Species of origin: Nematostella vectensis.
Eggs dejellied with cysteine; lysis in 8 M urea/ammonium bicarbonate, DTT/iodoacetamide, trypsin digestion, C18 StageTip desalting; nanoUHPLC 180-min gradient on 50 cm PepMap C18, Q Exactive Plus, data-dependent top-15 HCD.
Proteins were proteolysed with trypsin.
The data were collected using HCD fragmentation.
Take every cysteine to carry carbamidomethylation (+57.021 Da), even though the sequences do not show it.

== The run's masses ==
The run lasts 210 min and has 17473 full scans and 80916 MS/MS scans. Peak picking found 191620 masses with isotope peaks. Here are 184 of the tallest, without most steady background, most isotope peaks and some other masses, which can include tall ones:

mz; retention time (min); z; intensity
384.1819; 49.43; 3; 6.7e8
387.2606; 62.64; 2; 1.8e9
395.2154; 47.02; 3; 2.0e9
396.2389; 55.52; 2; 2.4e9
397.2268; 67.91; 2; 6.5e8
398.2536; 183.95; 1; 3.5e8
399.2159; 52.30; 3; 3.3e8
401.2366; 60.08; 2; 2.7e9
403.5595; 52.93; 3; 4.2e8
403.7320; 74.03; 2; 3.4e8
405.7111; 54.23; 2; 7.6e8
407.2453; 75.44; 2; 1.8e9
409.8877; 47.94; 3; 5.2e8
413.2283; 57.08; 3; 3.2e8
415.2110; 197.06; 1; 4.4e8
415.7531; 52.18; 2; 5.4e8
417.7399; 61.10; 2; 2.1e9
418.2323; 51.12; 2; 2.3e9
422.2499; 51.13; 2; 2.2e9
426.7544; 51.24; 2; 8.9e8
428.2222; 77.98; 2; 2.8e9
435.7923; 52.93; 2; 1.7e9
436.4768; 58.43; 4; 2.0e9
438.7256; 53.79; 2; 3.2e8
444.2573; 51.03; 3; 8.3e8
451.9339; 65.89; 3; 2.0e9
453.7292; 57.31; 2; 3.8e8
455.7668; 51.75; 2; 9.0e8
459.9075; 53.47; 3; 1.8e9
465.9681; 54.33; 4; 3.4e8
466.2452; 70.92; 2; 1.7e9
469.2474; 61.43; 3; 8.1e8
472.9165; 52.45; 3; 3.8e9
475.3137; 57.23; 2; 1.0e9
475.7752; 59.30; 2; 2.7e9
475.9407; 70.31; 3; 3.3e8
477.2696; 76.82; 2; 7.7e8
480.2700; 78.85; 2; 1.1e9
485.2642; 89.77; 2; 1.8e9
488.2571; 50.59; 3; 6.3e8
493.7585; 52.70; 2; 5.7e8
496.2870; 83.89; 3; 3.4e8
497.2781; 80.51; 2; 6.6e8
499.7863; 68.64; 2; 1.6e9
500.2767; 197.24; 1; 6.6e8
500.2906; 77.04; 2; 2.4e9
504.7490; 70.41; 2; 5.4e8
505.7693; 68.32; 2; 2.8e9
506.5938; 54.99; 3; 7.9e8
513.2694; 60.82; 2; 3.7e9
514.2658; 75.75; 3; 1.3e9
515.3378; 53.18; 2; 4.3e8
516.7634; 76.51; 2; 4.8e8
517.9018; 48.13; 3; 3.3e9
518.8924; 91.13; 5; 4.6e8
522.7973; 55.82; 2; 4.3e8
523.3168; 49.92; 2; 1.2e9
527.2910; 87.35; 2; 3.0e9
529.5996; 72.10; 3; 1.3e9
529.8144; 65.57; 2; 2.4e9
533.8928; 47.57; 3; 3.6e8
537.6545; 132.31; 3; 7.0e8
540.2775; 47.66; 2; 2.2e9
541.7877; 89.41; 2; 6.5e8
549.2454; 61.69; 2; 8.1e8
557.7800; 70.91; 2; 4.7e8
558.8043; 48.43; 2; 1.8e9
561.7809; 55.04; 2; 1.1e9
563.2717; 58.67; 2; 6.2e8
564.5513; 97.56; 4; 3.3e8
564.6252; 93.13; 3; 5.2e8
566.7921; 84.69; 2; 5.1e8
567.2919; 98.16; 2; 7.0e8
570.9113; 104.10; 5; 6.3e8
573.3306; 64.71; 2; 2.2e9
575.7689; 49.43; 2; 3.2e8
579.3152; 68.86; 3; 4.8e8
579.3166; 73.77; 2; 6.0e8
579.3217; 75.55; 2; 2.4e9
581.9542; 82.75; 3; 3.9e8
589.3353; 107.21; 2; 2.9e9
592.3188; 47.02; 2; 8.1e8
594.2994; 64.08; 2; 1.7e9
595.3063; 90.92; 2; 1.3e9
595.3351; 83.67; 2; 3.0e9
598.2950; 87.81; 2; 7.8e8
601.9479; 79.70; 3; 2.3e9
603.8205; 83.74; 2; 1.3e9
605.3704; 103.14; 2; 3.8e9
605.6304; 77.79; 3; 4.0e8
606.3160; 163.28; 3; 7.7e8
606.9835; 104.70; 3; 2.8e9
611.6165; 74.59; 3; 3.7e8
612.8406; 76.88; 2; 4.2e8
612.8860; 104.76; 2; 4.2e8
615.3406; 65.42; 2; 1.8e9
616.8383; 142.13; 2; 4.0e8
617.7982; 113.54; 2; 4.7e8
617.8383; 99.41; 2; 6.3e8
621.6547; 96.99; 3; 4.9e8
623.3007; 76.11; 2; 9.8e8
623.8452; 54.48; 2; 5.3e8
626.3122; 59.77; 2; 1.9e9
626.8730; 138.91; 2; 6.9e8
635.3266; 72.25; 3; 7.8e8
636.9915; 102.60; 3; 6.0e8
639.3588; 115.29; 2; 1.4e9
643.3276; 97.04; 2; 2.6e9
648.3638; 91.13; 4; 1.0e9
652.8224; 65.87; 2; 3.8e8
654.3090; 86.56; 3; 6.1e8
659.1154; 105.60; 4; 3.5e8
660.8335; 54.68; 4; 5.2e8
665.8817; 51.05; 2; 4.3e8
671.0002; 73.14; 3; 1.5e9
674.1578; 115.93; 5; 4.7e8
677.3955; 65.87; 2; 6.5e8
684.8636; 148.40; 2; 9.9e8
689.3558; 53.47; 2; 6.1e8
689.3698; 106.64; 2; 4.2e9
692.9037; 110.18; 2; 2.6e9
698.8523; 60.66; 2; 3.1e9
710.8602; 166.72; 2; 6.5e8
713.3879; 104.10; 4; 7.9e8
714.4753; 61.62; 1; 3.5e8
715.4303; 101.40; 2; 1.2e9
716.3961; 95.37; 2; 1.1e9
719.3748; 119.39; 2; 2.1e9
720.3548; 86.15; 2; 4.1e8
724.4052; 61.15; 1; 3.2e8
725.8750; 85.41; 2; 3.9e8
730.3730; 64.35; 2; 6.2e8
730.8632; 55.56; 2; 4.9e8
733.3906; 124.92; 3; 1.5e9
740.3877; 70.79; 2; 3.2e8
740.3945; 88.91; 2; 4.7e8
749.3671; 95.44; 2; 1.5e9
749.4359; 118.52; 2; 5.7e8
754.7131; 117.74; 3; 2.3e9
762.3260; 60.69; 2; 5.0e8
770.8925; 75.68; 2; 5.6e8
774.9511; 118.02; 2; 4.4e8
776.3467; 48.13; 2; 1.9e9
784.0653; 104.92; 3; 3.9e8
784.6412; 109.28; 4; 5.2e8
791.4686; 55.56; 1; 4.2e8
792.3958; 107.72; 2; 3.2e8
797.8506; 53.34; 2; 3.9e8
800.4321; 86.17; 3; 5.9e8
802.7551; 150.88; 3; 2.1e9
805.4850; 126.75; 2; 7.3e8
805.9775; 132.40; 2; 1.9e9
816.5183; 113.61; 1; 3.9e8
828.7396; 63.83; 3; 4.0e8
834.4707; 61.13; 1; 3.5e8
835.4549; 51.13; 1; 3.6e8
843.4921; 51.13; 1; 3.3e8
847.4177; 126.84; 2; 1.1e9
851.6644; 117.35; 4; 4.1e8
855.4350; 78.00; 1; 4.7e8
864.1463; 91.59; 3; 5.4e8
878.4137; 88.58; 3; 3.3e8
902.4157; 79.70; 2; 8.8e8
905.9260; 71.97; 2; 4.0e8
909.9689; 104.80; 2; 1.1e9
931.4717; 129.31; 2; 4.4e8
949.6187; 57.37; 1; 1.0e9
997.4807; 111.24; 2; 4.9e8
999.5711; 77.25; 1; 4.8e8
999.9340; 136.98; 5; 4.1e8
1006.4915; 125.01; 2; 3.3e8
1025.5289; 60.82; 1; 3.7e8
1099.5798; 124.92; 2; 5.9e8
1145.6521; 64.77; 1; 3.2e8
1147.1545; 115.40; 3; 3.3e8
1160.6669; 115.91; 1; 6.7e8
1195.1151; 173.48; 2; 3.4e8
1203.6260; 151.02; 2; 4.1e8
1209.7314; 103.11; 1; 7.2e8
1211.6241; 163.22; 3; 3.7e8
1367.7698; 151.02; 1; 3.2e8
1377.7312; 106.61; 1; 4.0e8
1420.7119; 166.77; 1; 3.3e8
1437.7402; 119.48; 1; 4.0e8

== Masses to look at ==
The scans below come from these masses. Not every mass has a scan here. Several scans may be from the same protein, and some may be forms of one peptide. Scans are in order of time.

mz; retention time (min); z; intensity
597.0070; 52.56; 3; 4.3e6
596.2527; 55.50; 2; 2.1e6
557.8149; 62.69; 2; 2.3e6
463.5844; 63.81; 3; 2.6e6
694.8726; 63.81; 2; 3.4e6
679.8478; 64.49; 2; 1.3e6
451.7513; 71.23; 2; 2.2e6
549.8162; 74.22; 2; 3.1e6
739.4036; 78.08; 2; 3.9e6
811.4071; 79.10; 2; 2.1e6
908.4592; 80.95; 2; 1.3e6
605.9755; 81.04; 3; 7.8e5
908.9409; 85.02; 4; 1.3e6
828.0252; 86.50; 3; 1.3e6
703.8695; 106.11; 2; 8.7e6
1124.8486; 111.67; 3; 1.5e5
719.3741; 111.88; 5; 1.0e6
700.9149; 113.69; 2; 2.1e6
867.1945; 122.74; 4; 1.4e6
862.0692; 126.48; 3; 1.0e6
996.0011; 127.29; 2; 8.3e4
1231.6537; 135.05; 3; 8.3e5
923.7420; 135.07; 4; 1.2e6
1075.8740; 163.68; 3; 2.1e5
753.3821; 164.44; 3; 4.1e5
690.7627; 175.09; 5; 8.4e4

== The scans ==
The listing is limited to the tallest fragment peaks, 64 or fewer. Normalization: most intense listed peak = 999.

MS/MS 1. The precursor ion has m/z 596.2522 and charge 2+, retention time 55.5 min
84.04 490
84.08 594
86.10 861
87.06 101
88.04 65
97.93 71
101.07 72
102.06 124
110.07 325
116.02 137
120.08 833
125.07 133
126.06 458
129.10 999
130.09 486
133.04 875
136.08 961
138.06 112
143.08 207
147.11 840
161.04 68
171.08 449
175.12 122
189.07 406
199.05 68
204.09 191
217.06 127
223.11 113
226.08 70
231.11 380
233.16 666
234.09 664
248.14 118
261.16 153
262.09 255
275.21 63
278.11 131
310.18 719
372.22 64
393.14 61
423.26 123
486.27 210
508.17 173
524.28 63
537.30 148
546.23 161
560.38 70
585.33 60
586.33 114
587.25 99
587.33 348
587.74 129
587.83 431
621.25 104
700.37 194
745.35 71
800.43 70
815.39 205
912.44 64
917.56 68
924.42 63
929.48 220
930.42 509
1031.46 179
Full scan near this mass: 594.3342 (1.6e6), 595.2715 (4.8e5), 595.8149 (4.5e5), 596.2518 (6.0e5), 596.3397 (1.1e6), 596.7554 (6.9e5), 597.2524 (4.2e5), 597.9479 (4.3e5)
Marked peaks:
ion	m/z
y1	147.11
y2	310.18
y3	423.26
y4	537.30
y5	700.37
y6	815.39
y7	930.42
y8	1031.46
b2	262.09
y1-H2O	129.10
y1-NH3	130.09
a1	133.04
a2	234.09
parent-H2O++	587.25
parent-NH3++	587.74
internal YN	278.11
internal DYN	393.14
internal DDYN	508.17
imm(K-NH3)	84.08
imm(L/I)	86.10
imm(N)	87.06
imm(D)	88.04
imm(Y)	136.08
Putative IDs:
1. CTDDYNIYK, 0.99

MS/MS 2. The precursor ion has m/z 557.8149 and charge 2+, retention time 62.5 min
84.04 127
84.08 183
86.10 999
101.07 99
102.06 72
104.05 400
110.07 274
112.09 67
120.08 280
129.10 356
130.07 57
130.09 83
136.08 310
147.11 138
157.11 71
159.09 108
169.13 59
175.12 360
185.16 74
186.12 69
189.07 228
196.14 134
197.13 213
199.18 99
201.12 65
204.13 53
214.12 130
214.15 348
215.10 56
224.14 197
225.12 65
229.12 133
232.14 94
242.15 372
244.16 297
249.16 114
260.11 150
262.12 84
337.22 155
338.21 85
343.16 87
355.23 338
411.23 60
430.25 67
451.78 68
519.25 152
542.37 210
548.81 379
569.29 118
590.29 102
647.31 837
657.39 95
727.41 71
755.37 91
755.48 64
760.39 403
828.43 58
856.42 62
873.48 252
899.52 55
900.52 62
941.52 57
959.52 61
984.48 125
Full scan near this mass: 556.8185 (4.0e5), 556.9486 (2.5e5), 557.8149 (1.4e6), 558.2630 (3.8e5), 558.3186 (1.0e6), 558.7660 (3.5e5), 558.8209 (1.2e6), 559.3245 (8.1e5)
Marked peaks:
ion	m/z
y1	175.12
y2	232.14
y5	519.25
y6	590.29
y7	647.31
y8	760.39
y9	873.48
b2	242.15
b3	355.23
y1-H2O	157.11
b2-H2O	224.14
b2-NH3	225.12
b3-H2O	337.22
b3-NH3	338.21
a1	101.07
a2	214.15
parent-H2O++	548.81
imm(E-H2O)	84.04
imm(L/I)	86.10
imm(E)	102.06
imm(R-NH3)	112.09
Putative IDs:
1. QLLIGATGEGR, 0.99

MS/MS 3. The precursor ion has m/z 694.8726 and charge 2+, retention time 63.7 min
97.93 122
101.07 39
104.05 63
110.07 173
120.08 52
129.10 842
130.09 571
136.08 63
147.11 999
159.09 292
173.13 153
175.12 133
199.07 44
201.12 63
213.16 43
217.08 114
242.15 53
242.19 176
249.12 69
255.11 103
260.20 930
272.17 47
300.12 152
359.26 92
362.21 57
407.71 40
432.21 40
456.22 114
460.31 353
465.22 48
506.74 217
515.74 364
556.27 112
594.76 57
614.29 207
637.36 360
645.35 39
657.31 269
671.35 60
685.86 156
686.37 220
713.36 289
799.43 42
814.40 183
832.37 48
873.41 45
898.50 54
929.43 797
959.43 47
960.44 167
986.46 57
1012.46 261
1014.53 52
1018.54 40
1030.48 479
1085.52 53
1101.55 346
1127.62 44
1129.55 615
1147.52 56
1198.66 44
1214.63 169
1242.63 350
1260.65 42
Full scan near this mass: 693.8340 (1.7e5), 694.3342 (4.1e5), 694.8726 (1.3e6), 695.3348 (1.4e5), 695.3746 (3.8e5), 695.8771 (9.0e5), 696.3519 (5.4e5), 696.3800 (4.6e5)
Marked peaks:
ion	m/z
y1	147.11
y2	260.20
y3	359.26
y4	460.31
y9	1018.54
y11++	637.36
b5	614.29
b6	713.36
b7	814.40
b7++	407.71
b8	929.43
b8++	465.22
b9	1030.48
b9++	515.74
b10	1129.55
b11	1242.63
y1-H2O	129.10
y1-NH3	130.09
y2-H2O	242.19
b2-NH3	255.11
b8-H2O++	456.22
b9-H2O	1012.46
b9-H2O++	506.74
b10-H2O++	556.27
a10	1101.55
a11	1214.63
internal VT-CO	173.13
internal TD-H2O	199.07
internal VT	201.12
internal VL	213.16
internal TD	217.08
Putative IDs:
1. DRVNEVTDTVLK, 0.99

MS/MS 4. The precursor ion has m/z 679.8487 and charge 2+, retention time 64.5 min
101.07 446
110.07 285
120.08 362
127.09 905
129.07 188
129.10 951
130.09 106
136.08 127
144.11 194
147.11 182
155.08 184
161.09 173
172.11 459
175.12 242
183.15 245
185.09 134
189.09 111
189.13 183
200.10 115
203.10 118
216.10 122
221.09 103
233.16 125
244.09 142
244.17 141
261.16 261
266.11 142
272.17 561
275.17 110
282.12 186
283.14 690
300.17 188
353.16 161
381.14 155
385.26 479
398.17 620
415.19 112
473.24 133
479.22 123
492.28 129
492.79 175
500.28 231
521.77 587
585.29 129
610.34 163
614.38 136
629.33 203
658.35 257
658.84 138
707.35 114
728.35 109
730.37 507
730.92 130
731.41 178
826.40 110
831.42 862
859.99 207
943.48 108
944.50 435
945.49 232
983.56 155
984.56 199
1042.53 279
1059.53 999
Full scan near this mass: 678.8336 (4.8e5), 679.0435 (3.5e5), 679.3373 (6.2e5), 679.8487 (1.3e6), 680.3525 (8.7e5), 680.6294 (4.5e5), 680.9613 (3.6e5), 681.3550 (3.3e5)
Marked peaks:
ion	m/z
y1	175.12
y2	272.17
y4	500.28
y5	629.33
b6	730.37
imm(Q)	101.07
Putative IDs:
1. DKTQEKEVEPR, 0.20
2. LDGEKSDQTLPR, 0.05

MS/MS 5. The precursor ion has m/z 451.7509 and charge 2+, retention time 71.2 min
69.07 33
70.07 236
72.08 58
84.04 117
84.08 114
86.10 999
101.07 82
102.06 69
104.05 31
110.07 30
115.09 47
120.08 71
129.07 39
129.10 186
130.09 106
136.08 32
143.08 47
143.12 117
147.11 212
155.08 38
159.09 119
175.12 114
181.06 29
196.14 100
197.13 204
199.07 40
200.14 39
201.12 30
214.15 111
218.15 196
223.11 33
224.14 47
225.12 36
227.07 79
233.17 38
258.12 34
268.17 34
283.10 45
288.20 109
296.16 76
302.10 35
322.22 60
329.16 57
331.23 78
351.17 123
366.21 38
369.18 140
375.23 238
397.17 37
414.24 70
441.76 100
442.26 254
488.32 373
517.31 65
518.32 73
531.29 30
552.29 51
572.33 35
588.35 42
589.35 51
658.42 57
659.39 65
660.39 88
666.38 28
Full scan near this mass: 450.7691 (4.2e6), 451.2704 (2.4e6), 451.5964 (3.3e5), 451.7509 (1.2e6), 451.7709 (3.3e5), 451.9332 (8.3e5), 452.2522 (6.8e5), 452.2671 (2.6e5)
Marked peaks:
ion	m/z
y1	175.12
y2	288.20
y3	375.23
y4	488.32
y6	658.42
b3	302.10
b2-H2O	227.07
b4-H2O	397.17
a1	102.06
imm(E-H2O)	84.04
imm(L/I)	86.10
Putative IDs:
1. EDGIISLR, 0.99
Probably co-isolated: QLAAWIAK [z=2] - y1 147.11, y2 218.15, y3 331.23, y4 517.31, y5 588.35, y6 659.39

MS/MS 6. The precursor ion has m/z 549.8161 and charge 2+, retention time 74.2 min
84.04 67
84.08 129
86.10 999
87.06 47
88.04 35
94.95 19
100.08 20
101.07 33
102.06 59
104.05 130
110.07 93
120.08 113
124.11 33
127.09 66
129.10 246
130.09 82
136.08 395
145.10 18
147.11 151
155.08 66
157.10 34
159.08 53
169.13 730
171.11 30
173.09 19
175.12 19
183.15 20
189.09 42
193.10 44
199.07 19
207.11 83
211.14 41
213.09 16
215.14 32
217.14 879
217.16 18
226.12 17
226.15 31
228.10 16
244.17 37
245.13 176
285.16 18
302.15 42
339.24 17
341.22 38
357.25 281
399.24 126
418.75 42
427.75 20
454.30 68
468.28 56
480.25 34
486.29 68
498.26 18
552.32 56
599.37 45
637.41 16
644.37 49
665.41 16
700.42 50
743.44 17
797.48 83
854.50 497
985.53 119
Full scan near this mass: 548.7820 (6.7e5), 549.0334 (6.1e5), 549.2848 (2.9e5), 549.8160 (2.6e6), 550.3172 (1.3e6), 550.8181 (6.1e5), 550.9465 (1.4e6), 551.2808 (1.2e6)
Marked peaks:
ion	m/z
y1	147.11
y3	357.25
y4	486.29
y5	599.37
y6	700.42
y7	797.48
y7++	399.24
y8	854.50
y8++	427.75
y9	985.53
b2	245.13
b3	302.15
y1-H2O	129.10
y1-NH3	130.09
y3-H2O	339.24
y4-H2O	468.28
y8-H2O++	418.75
a2	217.14
internal GP-CO	127.09
internal GP	155.08
internal PI-CO	183.15
internal PI	211.14
internal TI	215.14
imm(E-H2O)	84.04
imm(K-NH3)	84.08
imm(L/I)	86.10
imm(E)	102.06
imm(M)	104.05
Putative IDs:
1. IMGPTIEPIK, 0.99

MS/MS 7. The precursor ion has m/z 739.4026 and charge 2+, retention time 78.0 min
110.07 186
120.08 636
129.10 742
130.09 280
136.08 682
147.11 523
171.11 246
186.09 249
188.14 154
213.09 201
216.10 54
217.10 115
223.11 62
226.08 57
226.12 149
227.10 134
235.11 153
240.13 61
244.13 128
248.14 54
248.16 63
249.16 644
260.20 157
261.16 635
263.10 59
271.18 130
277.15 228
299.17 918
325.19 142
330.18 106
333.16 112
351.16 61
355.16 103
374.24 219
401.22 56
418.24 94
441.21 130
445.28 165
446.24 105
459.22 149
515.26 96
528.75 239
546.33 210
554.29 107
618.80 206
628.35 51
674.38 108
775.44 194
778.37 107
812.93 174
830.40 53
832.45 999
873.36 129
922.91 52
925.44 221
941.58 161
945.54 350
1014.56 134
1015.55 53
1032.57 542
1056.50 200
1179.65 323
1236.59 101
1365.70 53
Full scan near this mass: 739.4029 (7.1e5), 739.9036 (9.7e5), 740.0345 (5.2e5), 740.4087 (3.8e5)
Marked peaks:
ion	m/z
y1	147.11
y2	261.16
y3	374.24
y4	445.28
y5	546.33
y8	832.45
y9	945.54
y10	1032.57
b2	171.11
b3	299.17
b4	446.24
y1-H2O	129.10
y1-NH3	130.09
y2-NH3	244.13
y10-H2O	1014.56
y10-NH3	1015.55
b5-H2O	515.26
b6-H2O	628.35
a3	271.18
a4	418.24
internal GQ	186.09
internal FS-H2O	217.10
internal FS	235.11
internal GQF	333.16
imm(F)	120.08
Putative IDs:
1. LGQFSIGTQTAINK, 0.99

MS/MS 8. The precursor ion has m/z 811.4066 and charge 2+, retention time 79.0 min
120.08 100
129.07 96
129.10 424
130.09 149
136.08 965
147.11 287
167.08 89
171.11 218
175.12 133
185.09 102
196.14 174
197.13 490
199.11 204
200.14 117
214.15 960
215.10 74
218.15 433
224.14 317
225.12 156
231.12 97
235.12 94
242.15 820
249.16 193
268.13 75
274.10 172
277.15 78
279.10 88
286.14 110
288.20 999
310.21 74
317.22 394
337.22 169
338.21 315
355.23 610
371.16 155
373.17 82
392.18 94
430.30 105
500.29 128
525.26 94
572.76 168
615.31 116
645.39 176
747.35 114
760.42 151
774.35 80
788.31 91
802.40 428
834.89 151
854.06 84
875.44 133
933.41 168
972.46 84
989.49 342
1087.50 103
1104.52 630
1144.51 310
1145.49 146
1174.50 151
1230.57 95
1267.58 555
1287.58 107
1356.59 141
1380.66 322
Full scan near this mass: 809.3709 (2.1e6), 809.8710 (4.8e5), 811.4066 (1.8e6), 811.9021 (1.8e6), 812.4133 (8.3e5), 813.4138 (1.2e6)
Marked peaks:
ion	m/z
y1	147.11
y2	218.15
y3	317.22
y4	430.30
y6	645.39
y7	760.42
y8	875.44
y9	989.49
y10	1104.52
y11	1267.58
y12	1380.66
b2	242.15
b3	355.23
y1-H2O	129.10
y1-NH3	130.09
y2-H2O	200.14
y9-NH3	972.46
y10-NH3	1087.50
b2-H2O	224.14
b2-NH3	225.12
b3-H2O	337.22
b3-NH3	338.21
b4-H2O	500.29
b5-H2O	615.31
b10-H2O	1174.50
b11-H2O	1287.58
a2	214.15
parent-H2O++	802.40
internal VA	171.11
internal LY-CO	249.16
internal LY	277.15
internal YD	279.10
internal LYD	392.18
imm(Y)	136.08
Putative IDs:
1. QLLYDNDDTNIVAK, 0.99

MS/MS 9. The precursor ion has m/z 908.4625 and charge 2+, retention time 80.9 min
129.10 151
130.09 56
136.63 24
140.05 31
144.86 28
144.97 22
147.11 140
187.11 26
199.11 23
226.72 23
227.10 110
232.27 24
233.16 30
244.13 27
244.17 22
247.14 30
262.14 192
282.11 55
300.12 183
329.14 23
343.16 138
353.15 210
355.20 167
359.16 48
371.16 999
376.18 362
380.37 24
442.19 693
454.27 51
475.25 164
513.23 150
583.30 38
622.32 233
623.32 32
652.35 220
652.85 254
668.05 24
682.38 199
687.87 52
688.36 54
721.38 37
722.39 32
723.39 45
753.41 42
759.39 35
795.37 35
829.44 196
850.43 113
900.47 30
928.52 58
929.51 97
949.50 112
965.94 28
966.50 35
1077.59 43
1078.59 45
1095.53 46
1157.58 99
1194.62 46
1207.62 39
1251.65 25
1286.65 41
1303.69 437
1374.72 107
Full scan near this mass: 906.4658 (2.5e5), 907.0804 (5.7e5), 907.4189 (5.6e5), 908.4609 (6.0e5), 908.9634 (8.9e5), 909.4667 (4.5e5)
Marked peaks:
ion	m/z
y1	147.11
y2	262.14
y3	376.18
y4	475.25
y5	622.32
y6	721.38
y7	850.43
y8	949.50
y9	1077.59
y11	1303.69
y11++	652.35
y12	1374.72
y12++	687.87
y13++	723.39
b3	300.12
b4	371.16
b5	442.19
b6	513.23
b10	966.50
b11	1095.53
y1-H2O	129.10
y1-NH3	130.09
y2-H2O	244.13
y3-NH3	359.16
y11-NH3	1286.65
b3-H2O	282.11
b4-H2O	353.15
a4	343.16
internal PE-CO	199.11
internal PE	227.10
internal VF	247.14
internal PEK	355.20
internal PEKV	454.27
internal PEKVE	583.30
internal PEKVEV	682.38
y11++ isotope	652.85
y12++ isotope	688.36
y9 isotope	1078.59
Putative IDs:
1. (-17.03)-QSTAAAPEKVEVFVNDK, 0.99

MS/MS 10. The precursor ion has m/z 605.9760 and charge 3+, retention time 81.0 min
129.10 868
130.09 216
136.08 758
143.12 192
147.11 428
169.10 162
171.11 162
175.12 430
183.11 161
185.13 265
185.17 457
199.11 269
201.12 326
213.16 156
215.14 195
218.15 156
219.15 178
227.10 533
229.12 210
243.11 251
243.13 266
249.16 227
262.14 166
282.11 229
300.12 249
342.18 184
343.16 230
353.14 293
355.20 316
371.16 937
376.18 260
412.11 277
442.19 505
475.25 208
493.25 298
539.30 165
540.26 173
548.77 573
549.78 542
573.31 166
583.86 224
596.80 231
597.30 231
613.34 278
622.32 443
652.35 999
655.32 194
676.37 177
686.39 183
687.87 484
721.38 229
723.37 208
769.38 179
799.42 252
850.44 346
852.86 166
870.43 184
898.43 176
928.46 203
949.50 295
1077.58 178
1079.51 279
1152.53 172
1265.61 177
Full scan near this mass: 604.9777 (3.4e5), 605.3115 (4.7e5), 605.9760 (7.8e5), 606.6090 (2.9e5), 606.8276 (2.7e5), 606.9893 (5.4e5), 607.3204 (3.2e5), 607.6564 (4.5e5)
The same neutral mass as scan 9, in a different charge state and at about the same time. The peaks in common include that scan's y5, y6, y7, y8, y9, y11++, y12++ and y13++.
Marked peaks:
ion	m/z
y1	147.11
y2	262.14
y3	376.18
y4	475.25
y5	622.32
y6	721.38
y7	850.44
y8	949.50
y9	1077.58
y9++	539.30
y11++	652.35
y12++	687.87
y13++	723.37
b3	300.12
b4	371.16
b5	442.19
y1-H2O	129.10
y1-NH3	130.09
b3-H2O	282.11
b4-H2O	353.14
b15-NH3++	769.38
a4	343.16
internal PEK	355.20
Putative IDs:
1. (-17.03)-QSTAAAPEKVEVFVNDK, 0.99

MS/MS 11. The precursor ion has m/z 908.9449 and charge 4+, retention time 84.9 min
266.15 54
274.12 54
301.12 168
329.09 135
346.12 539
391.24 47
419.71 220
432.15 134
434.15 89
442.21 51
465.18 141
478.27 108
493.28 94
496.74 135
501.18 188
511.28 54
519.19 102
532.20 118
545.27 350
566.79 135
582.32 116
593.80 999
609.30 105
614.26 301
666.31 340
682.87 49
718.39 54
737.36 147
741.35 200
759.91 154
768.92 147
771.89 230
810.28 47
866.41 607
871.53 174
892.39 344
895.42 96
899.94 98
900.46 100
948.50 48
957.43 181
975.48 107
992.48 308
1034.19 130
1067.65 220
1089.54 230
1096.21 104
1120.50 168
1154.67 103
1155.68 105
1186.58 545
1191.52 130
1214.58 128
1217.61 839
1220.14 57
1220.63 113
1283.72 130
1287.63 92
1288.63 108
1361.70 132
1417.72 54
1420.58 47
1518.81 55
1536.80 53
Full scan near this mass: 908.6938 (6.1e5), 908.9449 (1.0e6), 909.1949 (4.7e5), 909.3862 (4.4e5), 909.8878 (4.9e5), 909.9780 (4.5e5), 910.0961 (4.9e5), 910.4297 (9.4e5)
Marked peaks:
ion	m/z
y7	741.35
y8++	419.71
y9	895.42
y10	992.48
y10++	496.74
y11	1089.54
y11++	545.27
y12	1186.58
y12++	593.80
y13	1287.63
y25++	1220.14
y28++	1361.70
b3	346.12
b4	532.20
b6	810.28
b3-NH3	329.09
b23-NH3++	1214.58
internal WYD	465.18
y13 isotope	1288.63
Putative IDs:
1. CGQWYDVPSVPTRPIPGPHGAATPPPGPPGGPEER isolated at M+2, 0.90

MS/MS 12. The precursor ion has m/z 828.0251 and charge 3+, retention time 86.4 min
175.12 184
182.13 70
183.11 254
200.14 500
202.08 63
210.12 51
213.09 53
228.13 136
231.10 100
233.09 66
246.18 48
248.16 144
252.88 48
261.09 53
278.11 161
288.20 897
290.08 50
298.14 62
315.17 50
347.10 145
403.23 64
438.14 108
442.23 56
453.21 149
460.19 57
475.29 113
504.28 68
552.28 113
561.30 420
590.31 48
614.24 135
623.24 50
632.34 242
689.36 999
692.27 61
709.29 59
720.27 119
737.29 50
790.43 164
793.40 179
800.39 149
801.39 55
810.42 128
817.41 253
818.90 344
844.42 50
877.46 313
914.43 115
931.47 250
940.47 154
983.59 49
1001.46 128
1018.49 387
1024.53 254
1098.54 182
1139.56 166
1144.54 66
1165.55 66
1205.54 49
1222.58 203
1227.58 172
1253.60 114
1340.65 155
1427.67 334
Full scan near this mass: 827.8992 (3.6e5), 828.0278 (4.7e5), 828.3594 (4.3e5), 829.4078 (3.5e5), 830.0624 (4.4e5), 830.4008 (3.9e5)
Marked peaks:
ion	m/z
y1	175.12
y2	288.20
y3	403.23
y4	504.28
y5	561.30
y6	632.34
y7	689.36
y8	817.41
y9	931.47
y10	1018.49
y11	1165.55
y12	1222.58
b2	278.11
b3	438.14
b6	737.29
y8-NH3	800.39
y9-NH3	914.43
y10-NH3	1001.46
b2-NH3	261.09
b6-NH3	720.27
internal SN	202.08
internal TE-H2O	213.09
internal TE	231.10
internal CE	290.08
internal CEG	347.10
internal CEGL	460.19
Putative IDs:
1. YNCEGLYTEEGFSNQGAGTDLR isolated at M+1, 0.99

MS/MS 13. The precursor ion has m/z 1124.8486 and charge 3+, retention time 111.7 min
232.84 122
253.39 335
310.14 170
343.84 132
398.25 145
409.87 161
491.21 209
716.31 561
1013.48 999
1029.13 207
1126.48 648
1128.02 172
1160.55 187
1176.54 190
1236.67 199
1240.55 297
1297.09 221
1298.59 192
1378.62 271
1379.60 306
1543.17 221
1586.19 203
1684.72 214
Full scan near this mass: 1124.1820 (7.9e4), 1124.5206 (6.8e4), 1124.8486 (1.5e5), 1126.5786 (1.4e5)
Marked peaks:
ion	m/z
y6	716.31
y9	1013.48
y10	1160.55
y19++	1126.48
y21++	1240.55
y22++	1297.09
y23++	1378.62
internal PTEY	491.21
Putative IDs:
1. SLSPTEYIEVGTCHITDFCFPTVCQHGSK isolated at M+2, 0.90

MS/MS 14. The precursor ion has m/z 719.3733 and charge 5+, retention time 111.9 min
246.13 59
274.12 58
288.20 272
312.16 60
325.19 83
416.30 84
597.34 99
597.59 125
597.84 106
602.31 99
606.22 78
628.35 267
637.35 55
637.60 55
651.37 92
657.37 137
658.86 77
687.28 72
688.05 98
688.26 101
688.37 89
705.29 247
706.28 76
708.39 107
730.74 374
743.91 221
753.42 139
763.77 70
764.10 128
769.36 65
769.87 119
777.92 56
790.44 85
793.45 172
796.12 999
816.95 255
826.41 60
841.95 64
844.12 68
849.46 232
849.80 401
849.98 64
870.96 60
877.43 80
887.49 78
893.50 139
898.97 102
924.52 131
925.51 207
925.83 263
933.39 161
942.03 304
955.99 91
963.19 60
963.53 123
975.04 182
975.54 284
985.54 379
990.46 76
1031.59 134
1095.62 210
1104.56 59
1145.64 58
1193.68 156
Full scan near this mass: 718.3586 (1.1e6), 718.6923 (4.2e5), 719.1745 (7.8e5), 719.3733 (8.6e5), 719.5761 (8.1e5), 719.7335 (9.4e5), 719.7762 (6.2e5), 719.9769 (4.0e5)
Marked peaks:
ion	m/z
y3	416.30
y13++	816.95
y15++	924.52
y16++	975.04
y17++	1031.59
y17+++	688.05
y19++	1095.62
y19+++	730.74
y20+++	763.77
y21++	1193.68
y21+++	796.12
y22+++	849.46
y24+++	925.51
y25+++	963.19
b6	606.22
b7	705.29
b9	933.39
b7-H2O	687.28
b7-NH3	688.26
internal LC-CO	246.13
internal LC	274.12
internal PVGA	325.19
y20+++ isotope	764.10
y22+++ isotope	849.80
y25+++ isotope	963.53
y16++ isotope	975.54
Putative IDs:
1. SEMSGNVIDLCPVGALTSKPYAFVARPWELRK isolated at M+1, 0.90

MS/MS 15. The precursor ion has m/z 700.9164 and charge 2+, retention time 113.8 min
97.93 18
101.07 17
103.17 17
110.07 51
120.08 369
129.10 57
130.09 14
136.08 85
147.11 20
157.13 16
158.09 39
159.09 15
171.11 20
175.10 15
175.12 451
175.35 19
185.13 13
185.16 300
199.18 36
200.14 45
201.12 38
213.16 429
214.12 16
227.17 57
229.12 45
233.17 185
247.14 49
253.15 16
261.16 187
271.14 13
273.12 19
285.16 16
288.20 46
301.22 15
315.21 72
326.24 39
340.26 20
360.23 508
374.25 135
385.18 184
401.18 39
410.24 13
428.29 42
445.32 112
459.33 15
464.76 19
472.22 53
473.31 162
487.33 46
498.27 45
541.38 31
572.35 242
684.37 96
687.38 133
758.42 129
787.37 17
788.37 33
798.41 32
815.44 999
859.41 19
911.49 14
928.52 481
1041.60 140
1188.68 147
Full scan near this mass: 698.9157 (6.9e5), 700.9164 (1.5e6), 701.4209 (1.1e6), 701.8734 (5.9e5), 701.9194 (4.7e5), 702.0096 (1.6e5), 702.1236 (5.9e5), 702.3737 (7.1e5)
Marked peaks:
ion	m/z
y1	175.12
y2	288.20
y5	572.35
y6	687.38
y7	758.42
y8	815.44
y9	928.52
y9++	464.76
y10	1041.60
y11	1188.68
b2	213.16
b3	360.23
b4	473.31
y1-NH3	158.09
y8-NH3	798.41
y9-NH3	911.49
a2	185.16
a4	445.32
internal LG	171.11
internal LL-CO	199.18
internal LL	227.17
internal FL-CO	233.17
internal VF	247.14
internal FL	261.16
internal GQV	285.16
internal FLL	374.25
imm(Q)	101.07
imm(F)	120.08
Putative IDs:
1. LVFLLGADGQVLR, 0.99

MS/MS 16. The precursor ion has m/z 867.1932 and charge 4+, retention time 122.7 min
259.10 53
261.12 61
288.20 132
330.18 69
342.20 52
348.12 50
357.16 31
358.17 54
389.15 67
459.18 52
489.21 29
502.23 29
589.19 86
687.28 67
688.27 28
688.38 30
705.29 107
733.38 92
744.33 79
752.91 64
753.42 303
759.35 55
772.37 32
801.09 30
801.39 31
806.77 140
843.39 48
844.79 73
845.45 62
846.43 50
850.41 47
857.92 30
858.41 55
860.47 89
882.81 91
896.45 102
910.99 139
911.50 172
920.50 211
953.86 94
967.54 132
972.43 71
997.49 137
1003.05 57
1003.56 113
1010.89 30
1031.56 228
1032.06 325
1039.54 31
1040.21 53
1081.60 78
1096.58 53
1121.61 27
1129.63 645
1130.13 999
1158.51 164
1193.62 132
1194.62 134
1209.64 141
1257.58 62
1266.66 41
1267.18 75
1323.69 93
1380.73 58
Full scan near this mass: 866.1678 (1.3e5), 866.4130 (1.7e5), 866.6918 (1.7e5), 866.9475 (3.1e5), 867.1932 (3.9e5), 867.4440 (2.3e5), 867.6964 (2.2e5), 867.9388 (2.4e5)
Marked peaks:
ion	m/z
y2	288.20
y12++	752.91
y14++	860.47
y15++	910.99
y16++	967.54
y17++	1003.05
y18++	1031.56
y20++	1129.63
y20+++	753.42
y21++	1209.64
y21+++	806.77
y23++	1323.69
y23+++	882.81
y24+++	920.50
y28+++	1039.54
b3	348.12
b7	705.29
b6-NH3	589.19
b7-H2O	687.28
b7-NH3	688.27
internal SGN	259.10
internal PY	261.12
internal IDL	342.20
internal CPV	357.16
internal SGNV	358.17
internal DLC	389.15
internal IDLC	502.23
y15++ isotope	911.50
y18++ isotope	1032.06
y20++ isotope	1130.13
Putative IDs:
1. SEMSGNVIDLCPVGALTSKPYAFVARPWELR isolated at M+2, 0.90

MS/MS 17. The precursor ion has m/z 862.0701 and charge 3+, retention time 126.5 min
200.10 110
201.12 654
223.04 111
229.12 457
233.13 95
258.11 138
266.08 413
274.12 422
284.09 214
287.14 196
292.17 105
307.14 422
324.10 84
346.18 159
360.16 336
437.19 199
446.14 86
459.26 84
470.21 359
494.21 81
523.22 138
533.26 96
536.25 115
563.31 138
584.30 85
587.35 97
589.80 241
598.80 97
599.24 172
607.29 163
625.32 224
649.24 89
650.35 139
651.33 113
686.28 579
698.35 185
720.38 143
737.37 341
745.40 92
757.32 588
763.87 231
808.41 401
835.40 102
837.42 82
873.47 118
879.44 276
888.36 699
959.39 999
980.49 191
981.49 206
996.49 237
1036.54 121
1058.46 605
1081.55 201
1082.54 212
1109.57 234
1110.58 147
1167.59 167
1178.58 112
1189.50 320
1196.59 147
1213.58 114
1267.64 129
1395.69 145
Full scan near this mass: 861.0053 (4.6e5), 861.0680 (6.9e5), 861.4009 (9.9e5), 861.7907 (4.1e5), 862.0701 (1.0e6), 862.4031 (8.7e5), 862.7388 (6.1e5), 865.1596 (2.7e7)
Marked peaks:
ion	m/z
y2	307.14
y3	470.21
y5	686.28
y6	757.32
y7	888.36
y8	959.39
y9	1058.46
y10	1189.50
b2	229.12
b3	360.16
b4	523.22
b8	996.49
b9	1109.57
b10	1196.59
b10++	598.80
b11	1267.64
b12	1395.69
b12++	698.35
b13++	763.87
b10-H2O	1178.58
b10-H2O++	589.80
b11-H2O++	625.32
a2	201.12
internal AQ	200.10
internal AMA	274.12
internal SAQ	287.14
internal YK	292.17
internal YC	324.10
internal PTF	346.18
internal PTFL	459.26
Putative IDs:
1. DIMYKPTFLSAQMVAMASEYCK, 0.99

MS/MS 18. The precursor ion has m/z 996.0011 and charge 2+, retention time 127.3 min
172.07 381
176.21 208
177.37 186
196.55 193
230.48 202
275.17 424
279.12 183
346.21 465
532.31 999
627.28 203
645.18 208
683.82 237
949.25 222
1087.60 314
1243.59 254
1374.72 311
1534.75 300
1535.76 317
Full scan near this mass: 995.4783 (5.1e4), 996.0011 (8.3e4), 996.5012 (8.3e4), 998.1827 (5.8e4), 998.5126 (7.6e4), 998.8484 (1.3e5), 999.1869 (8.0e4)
Marked peaks:
ion	m/z
y2	275.17
y3	346.21
y5	532.31
y10	1087.60
y12	1374.72
y13	1534.75
b2	172.07
y13 isotope	1535.76
Putative IDs:
1. GNLTACTWEEALISVAQK, 0.90

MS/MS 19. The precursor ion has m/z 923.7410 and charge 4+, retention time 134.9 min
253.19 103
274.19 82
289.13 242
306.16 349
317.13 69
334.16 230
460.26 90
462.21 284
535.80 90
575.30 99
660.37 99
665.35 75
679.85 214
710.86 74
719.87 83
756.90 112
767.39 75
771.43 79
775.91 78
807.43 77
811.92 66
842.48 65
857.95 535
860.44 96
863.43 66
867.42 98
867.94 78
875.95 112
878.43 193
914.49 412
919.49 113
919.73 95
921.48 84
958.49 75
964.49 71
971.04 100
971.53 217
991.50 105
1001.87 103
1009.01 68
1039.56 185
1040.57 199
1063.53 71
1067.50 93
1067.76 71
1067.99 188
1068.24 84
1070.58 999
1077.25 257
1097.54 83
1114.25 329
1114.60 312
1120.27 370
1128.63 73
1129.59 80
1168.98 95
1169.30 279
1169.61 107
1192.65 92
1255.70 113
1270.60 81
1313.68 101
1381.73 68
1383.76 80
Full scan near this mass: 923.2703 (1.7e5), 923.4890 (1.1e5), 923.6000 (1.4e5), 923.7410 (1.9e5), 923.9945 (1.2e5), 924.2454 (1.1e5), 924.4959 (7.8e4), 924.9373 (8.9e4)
Marked peaks:
ion	m/z
y2	274.19
y4	460.26
y6	660.37
y8	860.44
y10	1070.58
y10++	535.80
y12	1255.70
y13	1383.76
y14++	756.90
y15++	807.43
y16++	857.95
y17++	914.49
y18++	971.04
y25++	1381.73
y25+++	921.48
y27+++	1001.87
y29+++	1077.25
b2	334.16
b3	462.21
b4	575.30
b12++	775.91
b14++	875.95
b17++	1039.56
b11-NH3++	710.86
b12-NH3++	767.39
b14-NH3++	867.42
a2	306.16
Putative IDs:
1. WFQLILQHQNELAELLTTEQGKPLAESLGEVR isolated at M+1, 0.55
2. WFQLILQHQN(+0.98)ELAELLTTEQGKPLAESLGEVR, 0.20
3. WFQLILQHQ(+0.98)NELAELLTTEQGKPLAESLGEVR, 0.10

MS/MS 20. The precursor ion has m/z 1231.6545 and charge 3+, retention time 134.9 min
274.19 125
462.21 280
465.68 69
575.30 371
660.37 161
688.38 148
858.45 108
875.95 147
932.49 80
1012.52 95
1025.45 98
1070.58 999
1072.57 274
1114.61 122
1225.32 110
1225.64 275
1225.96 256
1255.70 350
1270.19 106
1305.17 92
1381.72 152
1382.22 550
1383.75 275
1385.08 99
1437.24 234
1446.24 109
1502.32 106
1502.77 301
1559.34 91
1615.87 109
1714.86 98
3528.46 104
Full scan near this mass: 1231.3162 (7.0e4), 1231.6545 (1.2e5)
Marked peaks:
ion	m/z
y2	274.19
y6	660.37
y10	1070.58
y12	1255.70
y16++	858.45
y25++	1382.22
y26++	1446.24
y27++	1502.77
y28++	1559.34
y29++	1615.87
b3	462.21
b4	575.30
b5	688.38
b14++	875.95
b15++	932.49
y24-NH3++	1305.17
y26-H2O++	1437.24
parent-H2O+++	1225.32
parent-NH3+++	1225.64
Putative IDs:
1. WFQLILQHQNELAELLTTEQ(+0.98)GKPLAESLGEVR isolated at M+1, 0.60
2. WFQLILQHQN(+0.98)ELAELLTTEQGKPLAESLGEVR isolated at M+1, 0.15
3. WFQLILQHQNELAELLTTEQGKPLAESLGEVR isolated at M+2, 0.05
4. WFQLILQ(+0.98)HQNELAELLTTEQGKPLAESLGEVR isolated at M+1, 0.05

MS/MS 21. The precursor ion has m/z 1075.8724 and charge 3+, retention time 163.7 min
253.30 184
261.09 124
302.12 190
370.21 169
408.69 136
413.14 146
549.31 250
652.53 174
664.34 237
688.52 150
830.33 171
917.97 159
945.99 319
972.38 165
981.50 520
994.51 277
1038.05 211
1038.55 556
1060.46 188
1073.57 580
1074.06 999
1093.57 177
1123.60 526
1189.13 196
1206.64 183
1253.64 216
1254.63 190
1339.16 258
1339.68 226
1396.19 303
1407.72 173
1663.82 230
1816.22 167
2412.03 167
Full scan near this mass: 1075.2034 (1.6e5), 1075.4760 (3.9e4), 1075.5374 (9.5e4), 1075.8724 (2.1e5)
Marked peaks:
ion	m/z
y4	549.31
y5	664.34
y8	994.51
y9	1093.57
y10	1206.64
y15	1663.82
y18++	945.99
y19++	981.50
y20++	1038.05
y21++	1073.57
y26++	1339.16
y27++	1396.19
b3-H2O	302.12
b8-H2O	830.33
internal EM	261.09
y20++ isotope	1038.55
Putative IDs:
1. MTSLNGN(+0.98)EMVAIAGGLADAEALVAMKDLFNR isolated at M+2, 0.50
2. MTSLNGNEMVAIAGGLADAEALVAMKDLFNR isolated at M+3, 0.20
3. MTSLN(+0.98)GNEMVAIAGGLADAEALVAMKDLFNR isolated at M+2, 0.20

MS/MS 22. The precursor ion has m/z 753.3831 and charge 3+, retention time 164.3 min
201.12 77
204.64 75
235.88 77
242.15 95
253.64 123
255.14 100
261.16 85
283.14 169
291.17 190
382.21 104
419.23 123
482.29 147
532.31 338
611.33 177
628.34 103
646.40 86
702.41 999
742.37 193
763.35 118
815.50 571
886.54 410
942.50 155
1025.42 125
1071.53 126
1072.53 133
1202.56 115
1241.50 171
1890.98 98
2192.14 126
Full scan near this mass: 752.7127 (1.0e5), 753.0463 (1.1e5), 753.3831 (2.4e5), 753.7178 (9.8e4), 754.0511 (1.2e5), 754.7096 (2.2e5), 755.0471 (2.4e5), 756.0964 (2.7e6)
Marked peaks:
ion	m/z
y3	291.17
y4	419.23
y5	532.31
y7	702.41
y8	815.50
y9	886.54
b9	1025.42
b11-H2O	1241.50
internal SL	201.12
internal IQ	242.15
Putative IDs:
1. YGDVEQAN(+0.98)FFSLALGLIQGSK, 0.65
2. YGDVEQ(+0.98)ANFFSLALGLIQGSK, 0.20

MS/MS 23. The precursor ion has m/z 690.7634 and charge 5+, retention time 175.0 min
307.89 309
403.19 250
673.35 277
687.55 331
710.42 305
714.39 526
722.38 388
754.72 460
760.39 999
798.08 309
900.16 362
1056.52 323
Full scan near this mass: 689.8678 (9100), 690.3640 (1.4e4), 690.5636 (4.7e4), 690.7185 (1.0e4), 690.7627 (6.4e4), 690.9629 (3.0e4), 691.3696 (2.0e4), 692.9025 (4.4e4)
Marked peaks: -
Putative IDs: no confident match

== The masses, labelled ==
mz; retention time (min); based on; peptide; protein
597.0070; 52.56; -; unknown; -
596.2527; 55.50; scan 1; CTDDYNIYK; Neurexin-4 (A7RRW5)
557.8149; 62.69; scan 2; QLLIGATGEGR; Neurexin-4 (A7RRW5)
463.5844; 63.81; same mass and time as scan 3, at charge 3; DRVNEVTDTVLK; Succinate-semialdehyde dehydrogenase (A7RT61)
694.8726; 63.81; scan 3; DRVNEVTDTVLK; Succinate-semialdehyde dehydrogenase (A7RT61)
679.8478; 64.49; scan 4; DKTQEKEVEPR (only a guess); G-protein coupled receptors family 3 profile domain-containing protein (A7S6R9), if the peptide is right
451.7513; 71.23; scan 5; EDGIISLR; Neurexin-4 (A7RRW5)
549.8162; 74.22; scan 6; IMGPTIEPIK; Neurexin-4 (A7RRW5)
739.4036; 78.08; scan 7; LGQFSIGTQTAINK; Neurexin-4 (A7RRW5)
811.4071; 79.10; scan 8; QLLYDNDDTNIVAK; Neurexin-4 (A7RRW5)
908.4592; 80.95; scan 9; (-17.03)-QSTAAAPEKVEVFVNDK; NADH-ubiquinone oxidoreductase 75 kDa subunit, mitochondrial (A7RI03)
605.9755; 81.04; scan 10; (-17.03)-QSTAAAPEKVEVFVNDK; NADH-ubiquinone oxidoreductase 75 kDa subunit, mitochondrial (A7RI03)
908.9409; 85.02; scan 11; CGQWYDVPSVPTRPIPGPHGAATPPPGPPGGPEER isolated at M+2; Neurexin-4 (A7RRW5)
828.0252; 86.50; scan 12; YNCEGLYTEEGFSNQGAGTDLR isolated at M+1; NADH-ubiquinone oxidoreductase 75 kDa subunit, mitochondrial (A7RI03)
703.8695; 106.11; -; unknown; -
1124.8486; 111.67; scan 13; SLSPTEYIEVGTCHITDFCFPTVCQHGSK isolated at M+2; Neurexin-4 (A7RRW5)
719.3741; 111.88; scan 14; SEMSGNVIDLCPVGALTSKPYAFVARPWELRK isolated at M+1; NADH-ubiquinone oxidoreductase 75 kDa subunit, mitochondrial (A7RI03)
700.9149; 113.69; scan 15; LVFLLGADGQVLR; NADH-ubiquinone oxidoreductase 75 kDa subunit, mitochondrial (A7RI03)
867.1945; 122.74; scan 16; SEMSGNVIDLCPVGALTSKPYAFVARPWELR isolated at M+2; NADH-ubiquinone oxidoreductase 75 kDa subunit, mitochondrial (A7RI03)
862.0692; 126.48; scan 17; DIMYKPTFLSAQMVAMASEYCK; Neurexin-4 (A7RRW5)
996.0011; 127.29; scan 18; GNLTACTWEEALISVAQK; NADH-ubiquinone oxidoreductase 75 kDa subunit, mitochondrial (A7RI03)
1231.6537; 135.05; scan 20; WFQLILQHQNELAELLTTEQ(+0.98)GKPLAESLGEVR isolated at M+1 (uncertain); Succinate-semialdehyde dehydrogenase (A7RT61)
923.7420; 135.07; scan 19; WFQLILQHQNELAELLTTEQGKPLAESLGEVR isolated at M+1 (modification uncertain); Succinate-semialdehyde dehydrogenase (A7RT61)
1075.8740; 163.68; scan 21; MTSLNGN(+0.98)EMVAIAGGLADAEALVAMKDLFNR isolated at M+2 (uncertain); NADH-ubiquinone oxidoreductase 75 kDa subunit, mitochondrial (A7RI03)
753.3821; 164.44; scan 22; YGDVEQAN(+0.98)FFSLALGLIQGSK (uncertain); NADH-ubiquinone oxidoreductase 75 kDa subunit, mitochondrial (A7RI03)
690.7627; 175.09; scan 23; unknown; -

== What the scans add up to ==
- Scans 1, 2, 5, 6, 7, 8, 11, 13 and 17: 9 peptides of Neurexin-4 (NEMVEDRAFT_v1g240263, A7RRW5). These scans cover residues 257-270, 393-421, 530-551, 674-681, 857-865, 1010-1020, 1038-1061 and 1068-1102 of its 1177 residues.
- Scans 3, 19 and 20: 2 peptides of Succinate-semialdehyde dehydrogenase (NEMVEDRAFT_v1g162370, A7RT61). These scans cover residues 79-110 and 214-225 of its 491 residues.
- Scans 9, 10, 12, 14, 15, 16, 18, 21 and 22: 8 peptides of NADH-ubiquinone oxidoreductase 75 kDa subunit, mitochondrial (NEMVEDRAFT_v1g226219, A7RI03). These scans cover residues 27-43, 224-255, 320-390, 551-563 and 663-683 of its 725 residues.